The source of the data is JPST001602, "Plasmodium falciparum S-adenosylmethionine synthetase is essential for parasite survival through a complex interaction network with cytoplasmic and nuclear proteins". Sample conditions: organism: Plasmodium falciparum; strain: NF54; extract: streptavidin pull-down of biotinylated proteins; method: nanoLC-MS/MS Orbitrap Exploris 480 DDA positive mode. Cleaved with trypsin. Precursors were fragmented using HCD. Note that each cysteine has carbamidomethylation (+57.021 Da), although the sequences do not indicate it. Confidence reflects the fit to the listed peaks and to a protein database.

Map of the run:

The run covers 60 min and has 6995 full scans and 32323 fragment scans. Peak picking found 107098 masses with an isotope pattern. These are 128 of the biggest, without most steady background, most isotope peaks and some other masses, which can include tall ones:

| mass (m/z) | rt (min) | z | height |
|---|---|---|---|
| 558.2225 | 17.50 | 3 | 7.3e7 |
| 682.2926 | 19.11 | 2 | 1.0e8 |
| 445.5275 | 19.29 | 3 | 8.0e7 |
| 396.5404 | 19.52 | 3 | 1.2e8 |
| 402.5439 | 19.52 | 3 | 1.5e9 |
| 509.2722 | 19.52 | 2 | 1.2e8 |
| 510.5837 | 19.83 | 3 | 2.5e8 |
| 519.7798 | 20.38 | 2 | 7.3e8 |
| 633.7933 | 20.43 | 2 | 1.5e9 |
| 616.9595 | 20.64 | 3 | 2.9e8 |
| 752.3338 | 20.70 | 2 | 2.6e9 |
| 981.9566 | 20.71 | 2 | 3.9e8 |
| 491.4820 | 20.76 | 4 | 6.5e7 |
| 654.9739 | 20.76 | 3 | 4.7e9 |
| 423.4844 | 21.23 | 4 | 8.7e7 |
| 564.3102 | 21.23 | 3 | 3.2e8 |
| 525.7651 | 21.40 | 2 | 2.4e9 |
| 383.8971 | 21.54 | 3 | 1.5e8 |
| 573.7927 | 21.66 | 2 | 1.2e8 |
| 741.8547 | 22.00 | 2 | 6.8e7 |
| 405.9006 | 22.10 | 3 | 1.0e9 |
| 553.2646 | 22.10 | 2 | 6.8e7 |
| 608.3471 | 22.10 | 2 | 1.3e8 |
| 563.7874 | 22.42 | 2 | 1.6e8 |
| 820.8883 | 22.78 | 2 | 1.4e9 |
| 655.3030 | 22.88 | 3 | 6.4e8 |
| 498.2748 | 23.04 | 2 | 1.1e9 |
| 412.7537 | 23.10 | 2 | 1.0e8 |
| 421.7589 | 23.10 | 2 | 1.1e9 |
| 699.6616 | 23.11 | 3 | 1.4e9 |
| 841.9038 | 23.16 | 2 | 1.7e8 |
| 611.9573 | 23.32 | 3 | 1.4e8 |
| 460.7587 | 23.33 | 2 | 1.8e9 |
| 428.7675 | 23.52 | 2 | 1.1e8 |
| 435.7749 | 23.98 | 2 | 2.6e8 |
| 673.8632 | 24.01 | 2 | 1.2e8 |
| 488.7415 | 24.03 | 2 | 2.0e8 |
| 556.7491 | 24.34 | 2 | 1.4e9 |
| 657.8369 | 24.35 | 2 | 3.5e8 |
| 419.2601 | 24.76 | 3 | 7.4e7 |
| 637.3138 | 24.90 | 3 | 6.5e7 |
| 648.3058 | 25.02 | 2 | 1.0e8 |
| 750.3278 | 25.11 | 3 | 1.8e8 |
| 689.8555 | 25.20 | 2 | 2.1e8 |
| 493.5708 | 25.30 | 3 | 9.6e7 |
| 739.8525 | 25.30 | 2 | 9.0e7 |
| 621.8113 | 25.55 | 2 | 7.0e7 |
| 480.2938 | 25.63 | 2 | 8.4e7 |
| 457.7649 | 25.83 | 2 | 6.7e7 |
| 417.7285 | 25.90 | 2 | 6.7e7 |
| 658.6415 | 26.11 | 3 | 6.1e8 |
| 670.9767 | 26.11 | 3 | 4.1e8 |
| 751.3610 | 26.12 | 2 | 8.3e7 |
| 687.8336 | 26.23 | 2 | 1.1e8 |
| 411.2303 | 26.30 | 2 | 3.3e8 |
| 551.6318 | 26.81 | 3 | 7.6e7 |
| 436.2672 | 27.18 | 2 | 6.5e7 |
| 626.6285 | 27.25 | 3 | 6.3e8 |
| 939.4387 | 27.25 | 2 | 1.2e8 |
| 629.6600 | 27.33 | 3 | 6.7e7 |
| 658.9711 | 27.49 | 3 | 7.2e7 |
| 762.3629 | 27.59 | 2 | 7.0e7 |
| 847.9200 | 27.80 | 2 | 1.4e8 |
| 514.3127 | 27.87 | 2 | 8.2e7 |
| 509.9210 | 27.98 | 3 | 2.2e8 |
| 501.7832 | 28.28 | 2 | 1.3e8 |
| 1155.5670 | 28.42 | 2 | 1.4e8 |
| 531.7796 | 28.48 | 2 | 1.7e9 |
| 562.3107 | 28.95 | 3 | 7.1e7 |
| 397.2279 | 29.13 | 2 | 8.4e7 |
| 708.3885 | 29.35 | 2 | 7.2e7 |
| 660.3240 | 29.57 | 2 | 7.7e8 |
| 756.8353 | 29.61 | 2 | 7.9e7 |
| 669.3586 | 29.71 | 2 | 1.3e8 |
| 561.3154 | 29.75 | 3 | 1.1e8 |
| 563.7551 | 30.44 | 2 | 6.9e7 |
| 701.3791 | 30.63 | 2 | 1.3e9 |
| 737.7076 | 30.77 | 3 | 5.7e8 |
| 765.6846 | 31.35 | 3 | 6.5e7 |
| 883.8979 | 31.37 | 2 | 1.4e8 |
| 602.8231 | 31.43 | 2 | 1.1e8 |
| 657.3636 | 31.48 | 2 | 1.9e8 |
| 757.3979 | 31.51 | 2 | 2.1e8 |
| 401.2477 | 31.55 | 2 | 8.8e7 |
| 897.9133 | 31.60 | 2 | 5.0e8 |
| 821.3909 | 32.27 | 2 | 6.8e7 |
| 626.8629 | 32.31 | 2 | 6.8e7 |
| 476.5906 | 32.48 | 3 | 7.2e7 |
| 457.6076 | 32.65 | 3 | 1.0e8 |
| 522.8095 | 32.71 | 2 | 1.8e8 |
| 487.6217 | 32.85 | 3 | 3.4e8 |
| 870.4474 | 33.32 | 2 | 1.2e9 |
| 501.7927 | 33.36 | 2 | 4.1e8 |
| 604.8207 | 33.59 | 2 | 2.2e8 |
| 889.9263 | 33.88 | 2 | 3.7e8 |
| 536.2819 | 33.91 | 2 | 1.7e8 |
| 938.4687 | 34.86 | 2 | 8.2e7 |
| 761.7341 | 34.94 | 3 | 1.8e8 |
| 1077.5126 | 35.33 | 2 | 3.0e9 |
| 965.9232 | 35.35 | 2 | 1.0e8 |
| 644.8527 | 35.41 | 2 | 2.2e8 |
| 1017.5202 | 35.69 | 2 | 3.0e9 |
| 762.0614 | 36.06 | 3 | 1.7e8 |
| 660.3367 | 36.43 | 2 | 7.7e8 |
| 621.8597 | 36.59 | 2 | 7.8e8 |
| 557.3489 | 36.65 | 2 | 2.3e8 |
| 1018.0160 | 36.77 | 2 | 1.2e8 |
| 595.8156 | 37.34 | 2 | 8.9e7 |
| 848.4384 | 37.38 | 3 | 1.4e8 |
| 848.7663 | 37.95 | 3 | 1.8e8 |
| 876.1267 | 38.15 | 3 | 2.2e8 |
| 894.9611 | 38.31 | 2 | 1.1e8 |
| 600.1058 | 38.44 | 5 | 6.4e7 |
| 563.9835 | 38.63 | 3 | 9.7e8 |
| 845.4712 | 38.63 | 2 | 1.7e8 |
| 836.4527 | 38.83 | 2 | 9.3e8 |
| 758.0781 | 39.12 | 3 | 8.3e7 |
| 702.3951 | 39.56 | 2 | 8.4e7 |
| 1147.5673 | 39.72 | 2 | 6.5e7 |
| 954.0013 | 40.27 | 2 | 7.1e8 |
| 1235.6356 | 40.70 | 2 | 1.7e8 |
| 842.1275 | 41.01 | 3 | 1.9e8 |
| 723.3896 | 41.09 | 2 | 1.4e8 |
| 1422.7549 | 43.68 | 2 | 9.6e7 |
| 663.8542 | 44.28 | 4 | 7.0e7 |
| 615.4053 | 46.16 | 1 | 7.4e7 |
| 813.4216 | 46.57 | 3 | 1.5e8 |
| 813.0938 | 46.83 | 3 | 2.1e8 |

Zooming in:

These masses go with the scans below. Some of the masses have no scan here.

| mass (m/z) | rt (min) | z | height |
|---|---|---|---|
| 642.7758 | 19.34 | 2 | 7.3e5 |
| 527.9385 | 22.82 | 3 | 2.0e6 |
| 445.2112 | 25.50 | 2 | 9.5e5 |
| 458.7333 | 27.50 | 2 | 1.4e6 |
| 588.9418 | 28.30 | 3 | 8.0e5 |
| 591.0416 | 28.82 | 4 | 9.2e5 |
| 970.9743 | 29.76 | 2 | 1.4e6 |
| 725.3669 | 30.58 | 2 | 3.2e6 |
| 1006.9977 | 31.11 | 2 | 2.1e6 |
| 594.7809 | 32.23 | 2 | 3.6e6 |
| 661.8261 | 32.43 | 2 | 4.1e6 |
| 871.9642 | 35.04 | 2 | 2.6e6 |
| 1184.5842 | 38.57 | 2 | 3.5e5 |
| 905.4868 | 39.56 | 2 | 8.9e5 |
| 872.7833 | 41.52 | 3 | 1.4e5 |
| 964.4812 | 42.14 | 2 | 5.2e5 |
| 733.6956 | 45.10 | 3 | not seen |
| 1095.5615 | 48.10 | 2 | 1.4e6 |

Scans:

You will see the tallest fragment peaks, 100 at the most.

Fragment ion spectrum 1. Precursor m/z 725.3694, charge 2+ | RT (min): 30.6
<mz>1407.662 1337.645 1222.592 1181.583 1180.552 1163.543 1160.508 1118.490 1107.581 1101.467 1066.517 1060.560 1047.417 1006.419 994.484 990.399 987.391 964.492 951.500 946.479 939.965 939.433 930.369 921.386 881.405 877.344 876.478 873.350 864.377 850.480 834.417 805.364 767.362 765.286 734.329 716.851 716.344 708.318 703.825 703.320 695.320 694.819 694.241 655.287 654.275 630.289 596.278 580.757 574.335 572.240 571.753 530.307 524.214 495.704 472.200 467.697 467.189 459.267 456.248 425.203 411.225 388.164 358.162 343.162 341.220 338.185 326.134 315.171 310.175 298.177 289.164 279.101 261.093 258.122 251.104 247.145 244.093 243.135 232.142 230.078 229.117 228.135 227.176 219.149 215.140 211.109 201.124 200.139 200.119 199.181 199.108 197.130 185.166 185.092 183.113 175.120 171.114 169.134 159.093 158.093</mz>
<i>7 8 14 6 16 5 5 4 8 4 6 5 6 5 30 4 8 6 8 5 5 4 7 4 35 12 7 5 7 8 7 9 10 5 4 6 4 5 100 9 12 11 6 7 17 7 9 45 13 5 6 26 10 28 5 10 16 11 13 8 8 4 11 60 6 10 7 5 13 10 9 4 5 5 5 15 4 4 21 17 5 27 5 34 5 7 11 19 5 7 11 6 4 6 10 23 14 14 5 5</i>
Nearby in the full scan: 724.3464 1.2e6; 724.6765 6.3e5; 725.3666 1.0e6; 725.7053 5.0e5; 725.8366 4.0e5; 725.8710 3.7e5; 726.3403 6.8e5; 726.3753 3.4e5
Peak assignments: {"343.162": "b3", "881.405": "y7", "994.484": "y8", "228.135": "b2", "200.139": "a2", "654.275": "y5", "1222.592": "y10", "310.175": "y2", "456.248": "b4", "767.362": "y6", "1107.581": "y9", "425.203": "y3", "864.377": "y7-NH3", "211.109": "b2-NH3", "326.134": "b3-NH3", "716.851": "p-NH3++", "341.220": "int. LLN", "315.171": "a3"}
Top candidate: INDLLNINDDYK, confident, 99%

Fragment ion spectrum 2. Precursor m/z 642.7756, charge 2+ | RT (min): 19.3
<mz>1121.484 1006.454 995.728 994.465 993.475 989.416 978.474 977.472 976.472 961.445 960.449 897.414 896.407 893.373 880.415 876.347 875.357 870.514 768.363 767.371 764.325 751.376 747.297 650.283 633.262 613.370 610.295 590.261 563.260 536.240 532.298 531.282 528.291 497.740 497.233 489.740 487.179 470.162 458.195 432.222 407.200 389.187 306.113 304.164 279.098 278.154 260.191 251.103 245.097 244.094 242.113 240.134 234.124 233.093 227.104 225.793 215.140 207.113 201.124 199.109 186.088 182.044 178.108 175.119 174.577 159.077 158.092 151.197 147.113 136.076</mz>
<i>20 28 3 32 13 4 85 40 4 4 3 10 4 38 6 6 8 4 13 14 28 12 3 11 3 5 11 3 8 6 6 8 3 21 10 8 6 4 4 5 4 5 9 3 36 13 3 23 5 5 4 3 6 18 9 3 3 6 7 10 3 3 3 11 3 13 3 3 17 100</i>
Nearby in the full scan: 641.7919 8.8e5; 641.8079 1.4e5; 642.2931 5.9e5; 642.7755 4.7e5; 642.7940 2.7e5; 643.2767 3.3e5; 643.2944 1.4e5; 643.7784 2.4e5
Peak assignments: {"136.076": "immonium Y", "893.373": "y7", "279.098": "b2", "764.325": "y6", "1006.454": "y8", "251.103": "a2", "1121.484": "y9", "147.113": "y1", "278.154": "y2", "650.283": "y5", "875.357": "y7-H2O", "536.240": "y4", "487.179": "int. ENNE", "876.347": "y7-NH3", "389.187": "y3-H2O", "244.094": "int. EN", "407.200": "y3", "633.262": "y5-NH3", "747.297": "y6-NH3"}
Top candidate: YDIENNEEMK, confident, 99%
Further peaks fit a co-eluting peptide: SAM[Oxidation]PEGYVQER, charge 2, m/z 641.79; its peaks: b2 159.077, y1 175.119, y2 304.164, b3 306.113, y3 432.222, y6 751.376, y7 880.415, y8 977.472

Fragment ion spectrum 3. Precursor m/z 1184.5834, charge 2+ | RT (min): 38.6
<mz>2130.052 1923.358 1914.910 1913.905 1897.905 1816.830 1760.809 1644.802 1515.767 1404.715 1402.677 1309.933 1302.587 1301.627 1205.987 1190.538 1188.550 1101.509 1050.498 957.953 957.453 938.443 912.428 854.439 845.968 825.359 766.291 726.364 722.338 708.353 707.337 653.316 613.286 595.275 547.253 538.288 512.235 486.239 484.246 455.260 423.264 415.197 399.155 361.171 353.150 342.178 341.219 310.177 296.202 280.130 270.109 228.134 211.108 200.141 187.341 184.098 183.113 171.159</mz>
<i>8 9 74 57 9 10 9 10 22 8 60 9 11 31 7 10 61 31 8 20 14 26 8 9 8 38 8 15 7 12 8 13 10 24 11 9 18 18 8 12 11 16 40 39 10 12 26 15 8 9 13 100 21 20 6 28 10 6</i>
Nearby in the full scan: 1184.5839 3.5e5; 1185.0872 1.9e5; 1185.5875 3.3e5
Peak assignments: {"228.134": "b2", "1914.910": "y17 iso1", "1188.550": "y10", "1402.677": "y12", "1913.905": "y17", "399.155": "int. PGDE", "825.359": "y7", "1301.627": "y11", "1101.509": "y9", "341.219": "b3", "938.443": "y8", "1515.767": "y13", "211.108": "b2-NH3", "957.953": "y17++ iso1", "200.141": "a2", "512.235": "int. PGDEI", "310.177": "y2", "957.453": "y17++", "653.316": "y5", "270.109": "int. PGD", "342.178": "int. NLN", "455.260": "b4", "423.264": "y3", "1816.830": "y16", "1644.802": "y14", "613.286": "int. PGDEIT", "538.288": "y4", "1050.498": "b10-NH3", "707.337": "b7-NH3"}
Top candidate: INLNPGDEITISYLGDDDLYK, confident, 99%

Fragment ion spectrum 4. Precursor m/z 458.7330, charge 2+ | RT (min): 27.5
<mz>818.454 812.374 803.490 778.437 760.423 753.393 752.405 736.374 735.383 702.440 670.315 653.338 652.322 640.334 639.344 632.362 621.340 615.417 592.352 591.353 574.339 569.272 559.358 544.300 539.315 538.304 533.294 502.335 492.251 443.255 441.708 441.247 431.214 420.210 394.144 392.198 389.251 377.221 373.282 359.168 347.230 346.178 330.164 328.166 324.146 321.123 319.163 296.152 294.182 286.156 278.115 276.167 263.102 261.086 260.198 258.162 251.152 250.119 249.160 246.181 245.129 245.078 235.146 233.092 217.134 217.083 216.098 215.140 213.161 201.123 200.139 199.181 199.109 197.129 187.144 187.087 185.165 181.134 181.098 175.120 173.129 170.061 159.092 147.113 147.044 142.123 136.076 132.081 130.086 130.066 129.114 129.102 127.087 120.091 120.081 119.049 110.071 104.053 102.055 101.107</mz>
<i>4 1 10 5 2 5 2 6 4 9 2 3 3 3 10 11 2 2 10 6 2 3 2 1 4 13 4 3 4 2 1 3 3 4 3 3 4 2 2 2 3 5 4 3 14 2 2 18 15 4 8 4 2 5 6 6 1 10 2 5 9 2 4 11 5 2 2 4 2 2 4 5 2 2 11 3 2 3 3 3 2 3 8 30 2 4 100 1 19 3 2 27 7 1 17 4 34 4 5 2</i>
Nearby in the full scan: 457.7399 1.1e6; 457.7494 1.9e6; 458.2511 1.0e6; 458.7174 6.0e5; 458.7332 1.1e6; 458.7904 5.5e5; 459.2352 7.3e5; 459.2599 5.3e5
Peak assignments: {"136.076": "immonium Y", "147.113": "y1", "129.102": "y1-H2O", "130.086": "y1-NH3", "120.081": "immonium F", "294.182": "y2", "538.304": "y4", "639.344": "y5", "250.119": "a2", "278.115": "b2", "736.374": "y6-NH3", "753.393": "y6", "346.178": "int. TPF", "261.086": "b2-NH3", "735.383": "y6-H2O", "328.166": "int. TPF-H2O", "441.247": "y3", "392.198": "int. PFF", "621.340": "y5-H2O", "101.107": "immonium K"}
Top candidate: YNTPFFK, confident, 99%
Further peaks fit a co-eluting peptide: VWVLTGDK, charge 2, m/z 459.26; its peaks: b2 286.156, y3 319.163, y4 420.210, y5 533.294, y6 632.362

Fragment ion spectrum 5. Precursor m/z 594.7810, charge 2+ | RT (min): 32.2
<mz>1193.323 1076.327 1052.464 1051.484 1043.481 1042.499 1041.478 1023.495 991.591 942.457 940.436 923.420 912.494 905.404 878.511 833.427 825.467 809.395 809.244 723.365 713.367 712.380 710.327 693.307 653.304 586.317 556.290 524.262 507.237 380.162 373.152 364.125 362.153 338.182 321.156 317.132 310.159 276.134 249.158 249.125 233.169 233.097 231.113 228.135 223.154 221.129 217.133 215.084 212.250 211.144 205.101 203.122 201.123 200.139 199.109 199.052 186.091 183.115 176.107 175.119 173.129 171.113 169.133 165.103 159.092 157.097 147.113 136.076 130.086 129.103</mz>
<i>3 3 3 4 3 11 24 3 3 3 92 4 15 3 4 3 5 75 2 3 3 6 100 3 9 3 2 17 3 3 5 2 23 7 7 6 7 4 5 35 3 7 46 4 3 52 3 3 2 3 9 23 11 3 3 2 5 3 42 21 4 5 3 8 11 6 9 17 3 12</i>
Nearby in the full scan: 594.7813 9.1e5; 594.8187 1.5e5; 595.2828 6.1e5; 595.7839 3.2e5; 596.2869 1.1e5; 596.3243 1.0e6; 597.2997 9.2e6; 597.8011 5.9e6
Peak assignments: {"710.327": "y5", "940.436": "y7", "809.395": "y6", "221.129": "a2", "231.113": "b2-H2O", "249.125": "b2", "1041.478": "y8", "362.153": "b3-H2O", "175.119": "y1", "524.262": "y3", "136.076": "immonium Y", "129.103": "int. VG-CO", "159.092": "immonium W", "205.101": "int. TM-CO", "653.304": "y4", "321.156": "y2-NH3", "338.182": "y2", "233.097": "int. TM", "157.097": "int. VG", "373.152": "int. GEW", "507.237": "y3-NH3", "380.162": "b3", "215.084": "int. TM-H2O"}
Top candidate: FTMVGEWYR, confident, 99%

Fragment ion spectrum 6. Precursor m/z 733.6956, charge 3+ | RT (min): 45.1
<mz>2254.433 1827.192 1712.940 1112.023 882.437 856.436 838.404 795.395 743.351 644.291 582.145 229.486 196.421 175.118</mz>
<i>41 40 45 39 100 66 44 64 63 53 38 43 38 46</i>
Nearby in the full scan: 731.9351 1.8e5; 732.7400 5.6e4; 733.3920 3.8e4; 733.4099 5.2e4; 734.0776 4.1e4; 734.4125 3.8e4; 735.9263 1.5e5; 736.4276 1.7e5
Peak assignments: {"882.437": "y8", "856.436": "b7", "795.395": "y7", "743.351": "b6", "644.291": "b5", "175.118": "y1"}
Top candidate: EMHVFVILTDMSSYADALR as its M+1 isotope, fairly confident, 90%

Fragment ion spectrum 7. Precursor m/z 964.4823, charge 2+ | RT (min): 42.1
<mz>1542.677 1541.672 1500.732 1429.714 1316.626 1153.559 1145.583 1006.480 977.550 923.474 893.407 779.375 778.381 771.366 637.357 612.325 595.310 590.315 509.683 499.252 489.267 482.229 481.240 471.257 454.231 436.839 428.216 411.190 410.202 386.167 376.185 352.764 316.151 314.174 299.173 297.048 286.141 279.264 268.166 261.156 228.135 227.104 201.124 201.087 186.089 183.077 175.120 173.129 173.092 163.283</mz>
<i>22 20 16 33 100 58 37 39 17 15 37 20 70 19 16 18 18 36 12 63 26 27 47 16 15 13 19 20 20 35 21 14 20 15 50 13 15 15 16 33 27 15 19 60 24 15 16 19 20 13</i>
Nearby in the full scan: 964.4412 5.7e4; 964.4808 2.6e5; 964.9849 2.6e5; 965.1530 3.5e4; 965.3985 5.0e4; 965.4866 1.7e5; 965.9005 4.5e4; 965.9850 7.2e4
Peak assignments: {"1316.626": "y11", "778.381": "y7", "499.252": "b5", "201.087": "b2", "1153.559": "y10", "299.173": "int. AIN", "481.240": "b5-H2O", "1006.480": "y9", "893.407": "y8", "590.315": "y5", "1429.714": "y12", "261.156": "y2", "482.229": "b5-NH3", "228.135": "int. IN", "489.267": "y4", "186.089": "int. NA", "376.185": "y3", "410.202": "b4-H2O", "411.190": "b4-NH3", "173.092": "a2", "428.216": "b4", "595.310": "b6-NH3", "1500.732": "y13", "471.257": "y4-H2O", "183.077": "b2-H2O", "314.174": "b3", "286.141": "int. IDG"}
Top candidate: EAINAIYFIDGMTLDNK, confident, 99%

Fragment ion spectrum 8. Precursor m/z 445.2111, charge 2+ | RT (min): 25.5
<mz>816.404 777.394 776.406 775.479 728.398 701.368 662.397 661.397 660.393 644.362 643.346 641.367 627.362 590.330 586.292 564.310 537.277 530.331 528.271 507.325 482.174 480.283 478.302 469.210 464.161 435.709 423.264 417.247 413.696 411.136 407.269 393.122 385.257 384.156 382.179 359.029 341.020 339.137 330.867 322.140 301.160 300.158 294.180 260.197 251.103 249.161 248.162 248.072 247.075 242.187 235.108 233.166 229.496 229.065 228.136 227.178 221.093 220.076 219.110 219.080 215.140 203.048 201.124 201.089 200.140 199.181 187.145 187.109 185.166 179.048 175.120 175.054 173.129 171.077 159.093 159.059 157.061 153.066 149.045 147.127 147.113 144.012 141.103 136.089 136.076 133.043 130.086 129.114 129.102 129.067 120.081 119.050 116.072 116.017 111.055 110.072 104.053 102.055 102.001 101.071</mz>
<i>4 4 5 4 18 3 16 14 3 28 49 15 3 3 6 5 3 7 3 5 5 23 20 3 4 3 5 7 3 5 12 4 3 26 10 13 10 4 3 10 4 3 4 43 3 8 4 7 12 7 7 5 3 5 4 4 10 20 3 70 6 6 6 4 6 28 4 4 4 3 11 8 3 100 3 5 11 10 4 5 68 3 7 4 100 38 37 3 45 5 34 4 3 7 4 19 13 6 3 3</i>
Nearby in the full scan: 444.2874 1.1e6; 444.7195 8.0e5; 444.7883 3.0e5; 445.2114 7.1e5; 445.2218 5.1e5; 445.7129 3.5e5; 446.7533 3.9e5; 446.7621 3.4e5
Peak assignments: {"136.076": "immonium Y", "219.080": "a2", "147.113": "y1", "643.346": "y5", "129.102": "y1-H2O", "260.197": "y2", "130.086": "y1-NH3", "384.156": "int. YGY", "480.283": "y4", "104.053": "immonium M", "247.075": "b2", "242.187": "y2-H2O", "229.065": "b2-H2O", "423.264": "y3"}
Top candidate: DMYGYLK, confident, 99%
Further peaks fit a co-eluting peptide: CSYAFLK, charge 2, m/z 444.72; its peaks: b2 248.072, y3 407.269, b3 411.136, y4 478.302, b4 482.174, y5 641.367, y6 728.398

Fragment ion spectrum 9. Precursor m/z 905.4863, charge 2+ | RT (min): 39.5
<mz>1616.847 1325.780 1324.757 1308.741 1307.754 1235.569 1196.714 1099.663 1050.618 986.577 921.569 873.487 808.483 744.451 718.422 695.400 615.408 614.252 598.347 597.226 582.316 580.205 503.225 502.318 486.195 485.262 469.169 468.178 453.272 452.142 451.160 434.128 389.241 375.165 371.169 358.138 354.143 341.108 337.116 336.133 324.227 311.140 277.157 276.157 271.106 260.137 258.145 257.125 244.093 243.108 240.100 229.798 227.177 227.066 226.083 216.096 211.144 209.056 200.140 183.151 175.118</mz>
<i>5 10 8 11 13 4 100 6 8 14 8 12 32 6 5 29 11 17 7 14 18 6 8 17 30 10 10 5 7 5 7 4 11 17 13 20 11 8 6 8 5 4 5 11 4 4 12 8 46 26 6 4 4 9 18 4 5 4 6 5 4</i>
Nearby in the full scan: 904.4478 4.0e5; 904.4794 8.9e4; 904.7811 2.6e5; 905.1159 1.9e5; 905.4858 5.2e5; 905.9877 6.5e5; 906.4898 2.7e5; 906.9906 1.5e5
Peak assignments: {"1196.714": "y10", "244.093": "b2", "486.195": "b4", "695.400": "int. PILEEI", "243.108": "int. QN", "358.138": "b3", "226.083": "b2-H2O", "582.316": "int. PILEE", "502.318": "y4", "614.252": "b5", "986.577": "y8", "597.226": "b5-NH3", "371.169": "int. QNQ", "1307.754": "y11-NH3", "258.145": "y2-H2O", "873.487": "y7", "389.241": "y3", "276.157": "y2", "615.408": "y5", "469.169": "b4-NH3", "485.262": "int. ILEE", "227.066": "b2-NH3", "341.108": "b3-NH3", "1324.757": "y11", "257.125": "int. QQ", "453.272": "int. PILE", "1099.663": "y9", "744.451": "y6", "324.227": "int. PIL", "468.178": "b4-H2O", "183.151": "int. PI-CO", "211.144": "int. PI", "227.177": "int. IL", "216.096": "a2"}
Top candidate: DQNQQPILEEILIEK, confident, 99%

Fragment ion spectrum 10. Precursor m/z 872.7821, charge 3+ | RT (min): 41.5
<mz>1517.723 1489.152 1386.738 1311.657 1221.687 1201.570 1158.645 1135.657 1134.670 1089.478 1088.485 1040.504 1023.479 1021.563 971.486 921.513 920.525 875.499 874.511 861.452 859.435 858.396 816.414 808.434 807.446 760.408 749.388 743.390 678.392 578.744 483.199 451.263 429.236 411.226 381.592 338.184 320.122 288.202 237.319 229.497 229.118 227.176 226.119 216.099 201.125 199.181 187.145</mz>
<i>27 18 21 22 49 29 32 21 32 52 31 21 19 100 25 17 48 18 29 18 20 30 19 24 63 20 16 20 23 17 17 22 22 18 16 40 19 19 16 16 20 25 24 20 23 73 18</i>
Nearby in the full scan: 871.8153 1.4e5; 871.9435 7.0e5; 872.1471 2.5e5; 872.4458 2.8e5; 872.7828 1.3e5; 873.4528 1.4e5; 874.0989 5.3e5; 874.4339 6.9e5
Peak assignments: {"1021.563": "y8", "807.446": "y6", "1221.687": "y10", "920.525": "y7", "338.184": "b3", "1134.670": "y9", "858.396": "b7", "971.486": "b8", "678.392": "y5", "451.263": "b4", "1040.504": "b9-H2O", "288.202": "y2"}
Top candidate: SHIIYEDLSSSYSITIENYLLR, confident, 99%

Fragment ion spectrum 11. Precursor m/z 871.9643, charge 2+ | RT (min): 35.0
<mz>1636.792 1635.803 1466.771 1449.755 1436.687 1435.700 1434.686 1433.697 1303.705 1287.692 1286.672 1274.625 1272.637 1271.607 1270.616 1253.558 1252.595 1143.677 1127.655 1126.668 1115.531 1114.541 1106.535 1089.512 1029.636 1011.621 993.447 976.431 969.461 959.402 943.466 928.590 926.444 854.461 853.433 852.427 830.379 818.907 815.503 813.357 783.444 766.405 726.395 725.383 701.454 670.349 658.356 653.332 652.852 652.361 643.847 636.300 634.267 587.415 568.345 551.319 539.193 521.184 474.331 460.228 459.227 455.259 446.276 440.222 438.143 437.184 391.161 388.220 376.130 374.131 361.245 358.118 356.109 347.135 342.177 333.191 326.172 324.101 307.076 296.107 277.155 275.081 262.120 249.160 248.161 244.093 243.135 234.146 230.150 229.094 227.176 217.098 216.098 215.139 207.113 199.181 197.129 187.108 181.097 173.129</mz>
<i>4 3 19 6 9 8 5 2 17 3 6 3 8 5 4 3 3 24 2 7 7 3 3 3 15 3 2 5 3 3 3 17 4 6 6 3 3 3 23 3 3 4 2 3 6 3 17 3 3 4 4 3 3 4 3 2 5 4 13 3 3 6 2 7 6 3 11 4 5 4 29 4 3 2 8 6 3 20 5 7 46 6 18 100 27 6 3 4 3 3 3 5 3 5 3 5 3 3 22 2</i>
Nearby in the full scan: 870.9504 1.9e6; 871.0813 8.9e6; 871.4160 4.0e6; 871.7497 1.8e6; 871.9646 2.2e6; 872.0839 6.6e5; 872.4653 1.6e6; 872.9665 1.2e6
Peak assignments: {"249.160": "a2", "277.155": "b2", "361.245": "y3", "248.161": "y2", "1143.677": "y10", "815.503": "y7", "324.101": "int. YC", "1466.771": "y12", "1303.705": "y11", "928.590": "y8", "1029.636": "y9", "474.331": "y4", "342.177": "int. INN", "440.222": "b3", "296.107": "int. YC-CO", "701.454": "y6", "1449.755": "y12-NH3", "438.143": "int. YCN", "1286.672": "y11-NH3", "275.081": "int. CN", "215.139": "int. TI", "376.130": "int. CNT", "539.193": "int. YCNT", "199.181": "int. LI-CO", "587.415": "y5", "358.118": "int. CNT-H2O", "643.847": "y11-NH3++", "652.361": "y11++", "230.150": "y2-H2O", "725.383": "y12-NH3++", "197.129": "int. TI-H2O", "437.184": "int. IYC", "1011.621": "y9-H2O", "229.094": "int. NN", "227.176": "int. LI", "216.098": "int. NT"}
Top candidate: YIYCNTINNLILTK, confident, 99%
Further peaks fit a co-eluting peptide: FNEIEEDVSIYGVFDGHGGPNVSK, charge 3, m/z 870.41; its peaks: y2 234.146, b2 262.120, b3 391.161, y7 658.356, b8 976.431, y13 1270.616

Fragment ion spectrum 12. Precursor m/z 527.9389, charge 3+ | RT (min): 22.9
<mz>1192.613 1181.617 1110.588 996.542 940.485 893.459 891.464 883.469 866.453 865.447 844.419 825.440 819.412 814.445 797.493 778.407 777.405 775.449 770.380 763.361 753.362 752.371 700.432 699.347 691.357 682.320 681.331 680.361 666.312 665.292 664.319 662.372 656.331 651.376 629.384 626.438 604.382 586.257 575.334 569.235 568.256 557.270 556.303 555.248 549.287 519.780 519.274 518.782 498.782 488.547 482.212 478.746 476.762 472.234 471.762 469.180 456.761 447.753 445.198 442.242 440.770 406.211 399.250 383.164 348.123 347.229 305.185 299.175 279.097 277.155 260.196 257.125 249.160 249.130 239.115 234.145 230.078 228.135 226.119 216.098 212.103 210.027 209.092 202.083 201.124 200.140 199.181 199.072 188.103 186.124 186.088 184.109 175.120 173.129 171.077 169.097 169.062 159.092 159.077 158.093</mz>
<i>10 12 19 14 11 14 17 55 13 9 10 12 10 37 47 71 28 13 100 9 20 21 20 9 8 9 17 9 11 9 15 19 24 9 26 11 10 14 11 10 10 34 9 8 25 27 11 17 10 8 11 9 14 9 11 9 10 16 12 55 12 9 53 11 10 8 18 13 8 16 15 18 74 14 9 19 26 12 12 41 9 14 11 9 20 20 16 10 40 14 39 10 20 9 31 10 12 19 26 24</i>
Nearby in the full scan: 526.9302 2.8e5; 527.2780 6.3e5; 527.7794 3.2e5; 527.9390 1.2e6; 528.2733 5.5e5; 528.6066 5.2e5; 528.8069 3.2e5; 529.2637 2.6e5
Peak assignments: {"770.380": "y7", "442.242": "y4", "883.469": "y8", "216.098": "b2", "188.103": "a2", "557.270": "y5", "656.331": "y6", "752.371": "y7-H2O", "753.362": "y7-NH3", "1110.588": "y10", "257.125": "int. NAA", "305.185": "y3", "681.331": "b7-H2O", "996.542": "y9", "586.257": "b6", "866.453": "y8-NH3", "299.175": "int. ANL", "1181.617": "y11", "383.164": "b4-H2O", "569.235": "b6-NH3", "568.256": "b6-H2O", "498.782": "y9++", "199.072": "b2-NH3", "865.447": "y8-H2O", "699.347": "b7", "682.320": "b7-NH3"}
Top candidate: NTNAANLLNVDHGTK, confident, 99%

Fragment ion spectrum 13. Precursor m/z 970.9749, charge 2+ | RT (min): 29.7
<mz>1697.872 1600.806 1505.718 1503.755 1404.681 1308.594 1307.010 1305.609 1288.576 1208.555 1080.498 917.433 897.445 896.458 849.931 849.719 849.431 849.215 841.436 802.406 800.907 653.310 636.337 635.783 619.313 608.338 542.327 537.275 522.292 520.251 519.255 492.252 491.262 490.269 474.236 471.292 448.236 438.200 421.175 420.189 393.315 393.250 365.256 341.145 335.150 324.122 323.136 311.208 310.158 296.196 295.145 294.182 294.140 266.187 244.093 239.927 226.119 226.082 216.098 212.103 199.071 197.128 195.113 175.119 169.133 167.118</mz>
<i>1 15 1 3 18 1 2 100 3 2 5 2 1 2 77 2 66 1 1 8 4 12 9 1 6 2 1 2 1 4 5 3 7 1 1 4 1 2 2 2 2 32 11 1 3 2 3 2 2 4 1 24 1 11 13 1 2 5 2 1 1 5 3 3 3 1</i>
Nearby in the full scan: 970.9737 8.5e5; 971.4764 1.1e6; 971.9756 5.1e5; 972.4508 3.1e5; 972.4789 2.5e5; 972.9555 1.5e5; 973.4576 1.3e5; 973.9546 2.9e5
Peak assignments: {"1305.609": "y8", "849.931": "y12++ iso1", "849.431": "y12++", "393.250": "int. PPVV", "294.182": "int. PPV", "1404.681": "y9", "1600.806": "y11", "244.093": "b2", "653.310": "y8++", "636.337": "b6", "802.406": "y4", "619.313": "b6-NH3", "1080.498": "y6", "519.255": "b5-H2O", "226.082": "b2-H2O", "197.128": "int. PV", "296.196": "int. PVV", "800.907": "y11++", "323.136": "b3-H2O", "175.119": "y1", "335.150": "y2", "1503.755": "y10", "195.113": "int. PP", "1288.576": "y8-NH3", "169.133": "int. PV-CO", "420.189": "b4-H2O", "226.119": "int. PQ", "917.433": "y5", "1208.555": "y7", "438.200": "b4", "216.098": "a2", "608.338": "a6", "421.175": "b4-NH3", "537.275": "b5", "324.122": "b3-NH3", "167.118": "int. PP-CO", "448.236": "y3", "341.145": "b3", "1697.872": "y12", "897.445": "y13-H2O++", "212.103": "int. NP"}
Top candidate: ENPPVVPQYDK[Biotin]ICR, fairly confident, 90%

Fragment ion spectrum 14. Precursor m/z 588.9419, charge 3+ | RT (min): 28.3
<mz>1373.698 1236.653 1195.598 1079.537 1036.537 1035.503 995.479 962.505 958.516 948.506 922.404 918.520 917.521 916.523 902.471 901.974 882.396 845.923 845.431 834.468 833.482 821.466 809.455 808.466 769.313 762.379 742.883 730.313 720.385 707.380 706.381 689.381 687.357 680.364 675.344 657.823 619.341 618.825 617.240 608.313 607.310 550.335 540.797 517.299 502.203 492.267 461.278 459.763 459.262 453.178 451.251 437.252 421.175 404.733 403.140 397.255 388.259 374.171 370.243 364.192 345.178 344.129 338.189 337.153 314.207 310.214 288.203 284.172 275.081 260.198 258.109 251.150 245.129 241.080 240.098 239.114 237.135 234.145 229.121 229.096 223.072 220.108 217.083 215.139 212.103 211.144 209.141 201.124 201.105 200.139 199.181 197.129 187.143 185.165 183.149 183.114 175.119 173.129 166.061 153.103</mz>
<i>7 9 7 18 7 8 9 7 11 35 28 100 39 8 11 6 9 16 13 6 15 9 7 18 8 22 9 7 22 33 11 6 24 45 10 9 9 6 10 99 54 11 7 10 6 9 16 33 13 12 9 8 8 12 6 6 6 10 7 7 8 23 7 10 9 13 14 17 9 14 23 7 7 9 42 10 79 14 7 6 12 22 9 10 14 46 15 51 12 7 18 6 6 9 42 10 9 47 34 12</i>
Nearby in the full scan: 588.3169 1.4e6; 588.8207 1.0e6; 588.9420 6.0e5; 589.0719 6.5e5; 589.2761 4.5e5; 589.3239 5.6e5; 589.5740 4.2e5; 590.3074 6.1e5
Peak assignments: {"922.404": "y7", "762.379": "y6", "284.172": "y2", "675.344": "y5", "617.240": "b5", "275.081": "b2", "1035.503": "y8", "730.313": "b6", "403.140": "b3", "502.203": "b4", "397.255": "y3"}
Top candidate: NCQVDLLCSYDLHK, fairly confident, 90%
Further peaks fit a co-eluting peptide: VHTVLISTQHAEDIKYEQLK, charge 4, m/z 588.82; its peaks: b2 237.135, y2 260.198, y3 388.259, b4 437.252, y4 517.299, b5 550.335, y5 680.364, y10 1236.653, y11 1373.698

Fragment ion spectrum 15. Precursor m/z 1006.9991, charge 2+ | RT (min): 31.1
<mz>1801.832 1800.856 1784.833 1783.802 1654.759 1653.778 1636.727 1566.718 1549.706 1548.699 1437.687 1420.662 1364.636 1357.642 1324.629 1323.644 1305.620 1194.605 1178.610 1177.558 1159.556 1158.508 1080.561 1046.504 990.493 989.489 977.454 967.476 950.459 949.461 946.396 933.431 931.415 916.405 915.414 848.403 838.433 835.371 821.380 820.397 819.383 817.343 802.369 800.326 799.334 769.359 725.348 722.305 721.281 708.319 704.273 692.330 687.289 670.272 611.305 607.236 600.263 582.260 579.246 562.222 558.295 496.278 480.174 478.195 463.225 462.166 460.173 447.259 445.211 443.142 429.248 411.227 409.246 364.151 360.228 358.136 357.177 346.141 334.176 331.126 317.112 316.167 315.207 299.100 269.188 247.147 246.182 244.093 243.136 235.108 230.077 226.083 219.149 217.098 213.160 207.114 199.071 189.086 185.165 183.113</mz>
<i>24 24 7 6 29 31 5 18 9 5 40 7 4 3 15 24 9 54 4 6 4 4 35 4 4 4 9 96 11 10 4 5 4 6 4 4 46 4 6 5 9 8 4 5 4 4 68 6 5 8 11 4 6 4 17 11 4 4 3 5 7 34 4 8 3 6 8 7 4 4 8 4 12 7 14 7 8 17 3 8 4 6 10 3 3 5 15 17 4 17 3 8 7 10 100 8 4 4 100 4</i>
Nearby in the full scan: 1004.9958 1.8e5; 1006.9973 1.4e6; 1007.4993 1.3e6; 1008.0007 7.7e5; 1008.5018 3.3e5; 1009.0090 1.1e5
Peak assignments: {"185.165": "a2", "213.160": "b2", "967.476": "y8", "725.348": "y6", "1194.605": "y10", "838.433": "y7", "1437.687": "y12", "1080.561": "y9", "496.278": "y4", "1653.778": "y14", "1323.644": "y11", "1566.718": "y13", "611.305": "y5", "346.141": "int. FSE-H2O", "235.108": "int. FS", "244.093": "int. EN", "246.182": "y2", "360.228": "b3", "409.246": "y3", "950.459": "y16++", "949.461": "y8-H2O", "217.098": "int. FS-H2O", "1549.706": "y13-NH3", "1305.620": "y11-H2O", "819.383": "b7", "207.114": "int. FS-CO", "429.248": "b4-H2O", "478.195": "int. FSEN", "331.126": "int. SEN", "708.319": "y6-NH3", "226.083": "int. EN-H2O", "357.177": "int. ENI", "558.295": "b5-H2O", "1420.662": "y12-NH3", "364.151": "int. FSE", "447.259": "b4", "358.136": "int. NEN", "1783.802": "y15-NH3", "316.167": "int. VFS-H2O", "916.405": "b8-NH3", "933.431": "b8", "1636.727": "y14-NH3", "317.112": "int. NDS", "802.369": "b7-NH3", "480.174": "int. NDSY", "915.414": "b8-H2O", "243.136": "int. IE", "334.176": "int. VFS", "299.100": "int. NDS-H2O", "230.077": "int. ND"}
Top candidate: IVFSENENIEINDSYVK, confident, 99%

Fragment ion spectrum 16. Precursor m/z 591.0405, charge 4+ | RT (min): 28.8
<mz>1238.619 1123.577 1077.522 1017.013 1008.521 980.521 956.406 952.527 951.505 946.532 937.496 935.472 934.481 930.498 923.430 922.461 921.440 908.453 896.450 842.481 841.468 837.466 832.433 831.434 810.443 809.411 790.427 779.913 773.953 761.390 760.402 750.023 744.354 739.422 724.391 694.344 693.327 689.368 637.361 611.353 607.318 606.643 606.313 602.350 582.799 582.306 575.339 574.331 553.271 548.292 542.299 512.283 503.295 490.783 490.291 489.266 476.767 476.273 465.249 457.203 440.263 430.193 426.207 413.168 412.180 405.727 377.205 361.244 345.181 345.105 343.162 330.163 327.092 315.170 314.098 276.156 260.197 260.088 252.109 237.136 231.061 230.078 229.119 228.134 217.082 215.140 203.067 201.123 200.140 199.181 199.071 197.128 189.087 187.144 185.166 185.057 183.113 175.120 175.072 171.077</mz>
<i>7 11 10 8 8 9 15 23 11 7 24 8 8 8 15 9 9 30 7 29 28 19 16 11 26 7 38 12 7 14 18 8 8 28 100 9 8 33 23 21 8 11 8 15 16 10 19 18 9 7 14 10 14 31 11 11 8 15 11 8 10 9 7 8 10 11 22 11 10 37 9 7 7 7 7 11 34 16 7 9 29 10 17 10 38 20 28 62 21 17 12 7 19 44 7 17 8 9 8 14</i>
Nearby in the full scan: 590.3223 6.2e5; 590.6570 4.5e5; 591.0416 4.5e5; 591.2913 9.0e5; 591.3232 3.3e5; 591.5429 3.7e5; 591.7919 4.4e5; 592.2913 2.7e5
Peak assignments: {"187.144": "a2", "790.427": "y7", "260.197": "y2", "908.453": "y15++", "937.496": "y8", "215.140": "b2", "575.339": "y5", "476.273": "y4", "361.244": "y3", "1123.577": "y9", "553.271": "b10-H2O++", "744.354": "b7", "750.023": "y19+++", "809.411": "y13++", "1238.619": "y10", "197.128": "b2-H2O", "330.163": "b3"}
Top candidate: ITDTDPTHNKDWFTNVDTIK, confident, 99%

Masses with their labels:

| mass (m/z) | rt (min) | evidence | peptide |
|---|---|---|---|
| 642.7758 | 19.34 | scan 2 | YDIENNEEMK |
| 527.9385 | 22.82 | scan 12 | NTNAANLLNVDHGTK |
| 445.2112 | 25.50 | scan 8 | DMYGYLK |
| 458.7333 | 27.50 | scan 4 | YNTPFFK |
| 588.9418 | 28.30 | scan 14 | NCQVDLLCSYDLHK |
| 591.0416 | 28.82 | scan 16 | ITDTDPTHNKDWFTNVDTIK |
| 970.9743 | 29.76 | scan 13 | ENPPVVPQYDK[Biotin]ICR |
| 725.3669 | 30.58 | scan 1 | INDLLNINDDYK |
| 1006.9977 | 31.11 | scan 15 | IVFSENENIEINDSYVK |
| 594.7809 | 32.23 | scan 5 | FTMVGEWYR |
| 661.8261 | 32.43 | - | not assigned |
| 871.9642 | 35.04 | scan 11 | YIYCNTINNLILTK |
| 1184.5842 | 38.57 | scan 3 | INLNPGDEITISYLGDDDLYK |
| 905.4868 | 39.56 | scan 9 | DQNQQPILEEILIEK |
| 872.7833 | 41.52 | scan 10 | SHIIYEDLSSSYSITIENYLLR |
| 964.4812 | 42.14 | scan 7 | EAINAIYFIDGMTLDNK |
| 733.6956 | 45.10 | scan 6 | EMHVFVILTDMSSYADALR as its M+1 isotope |
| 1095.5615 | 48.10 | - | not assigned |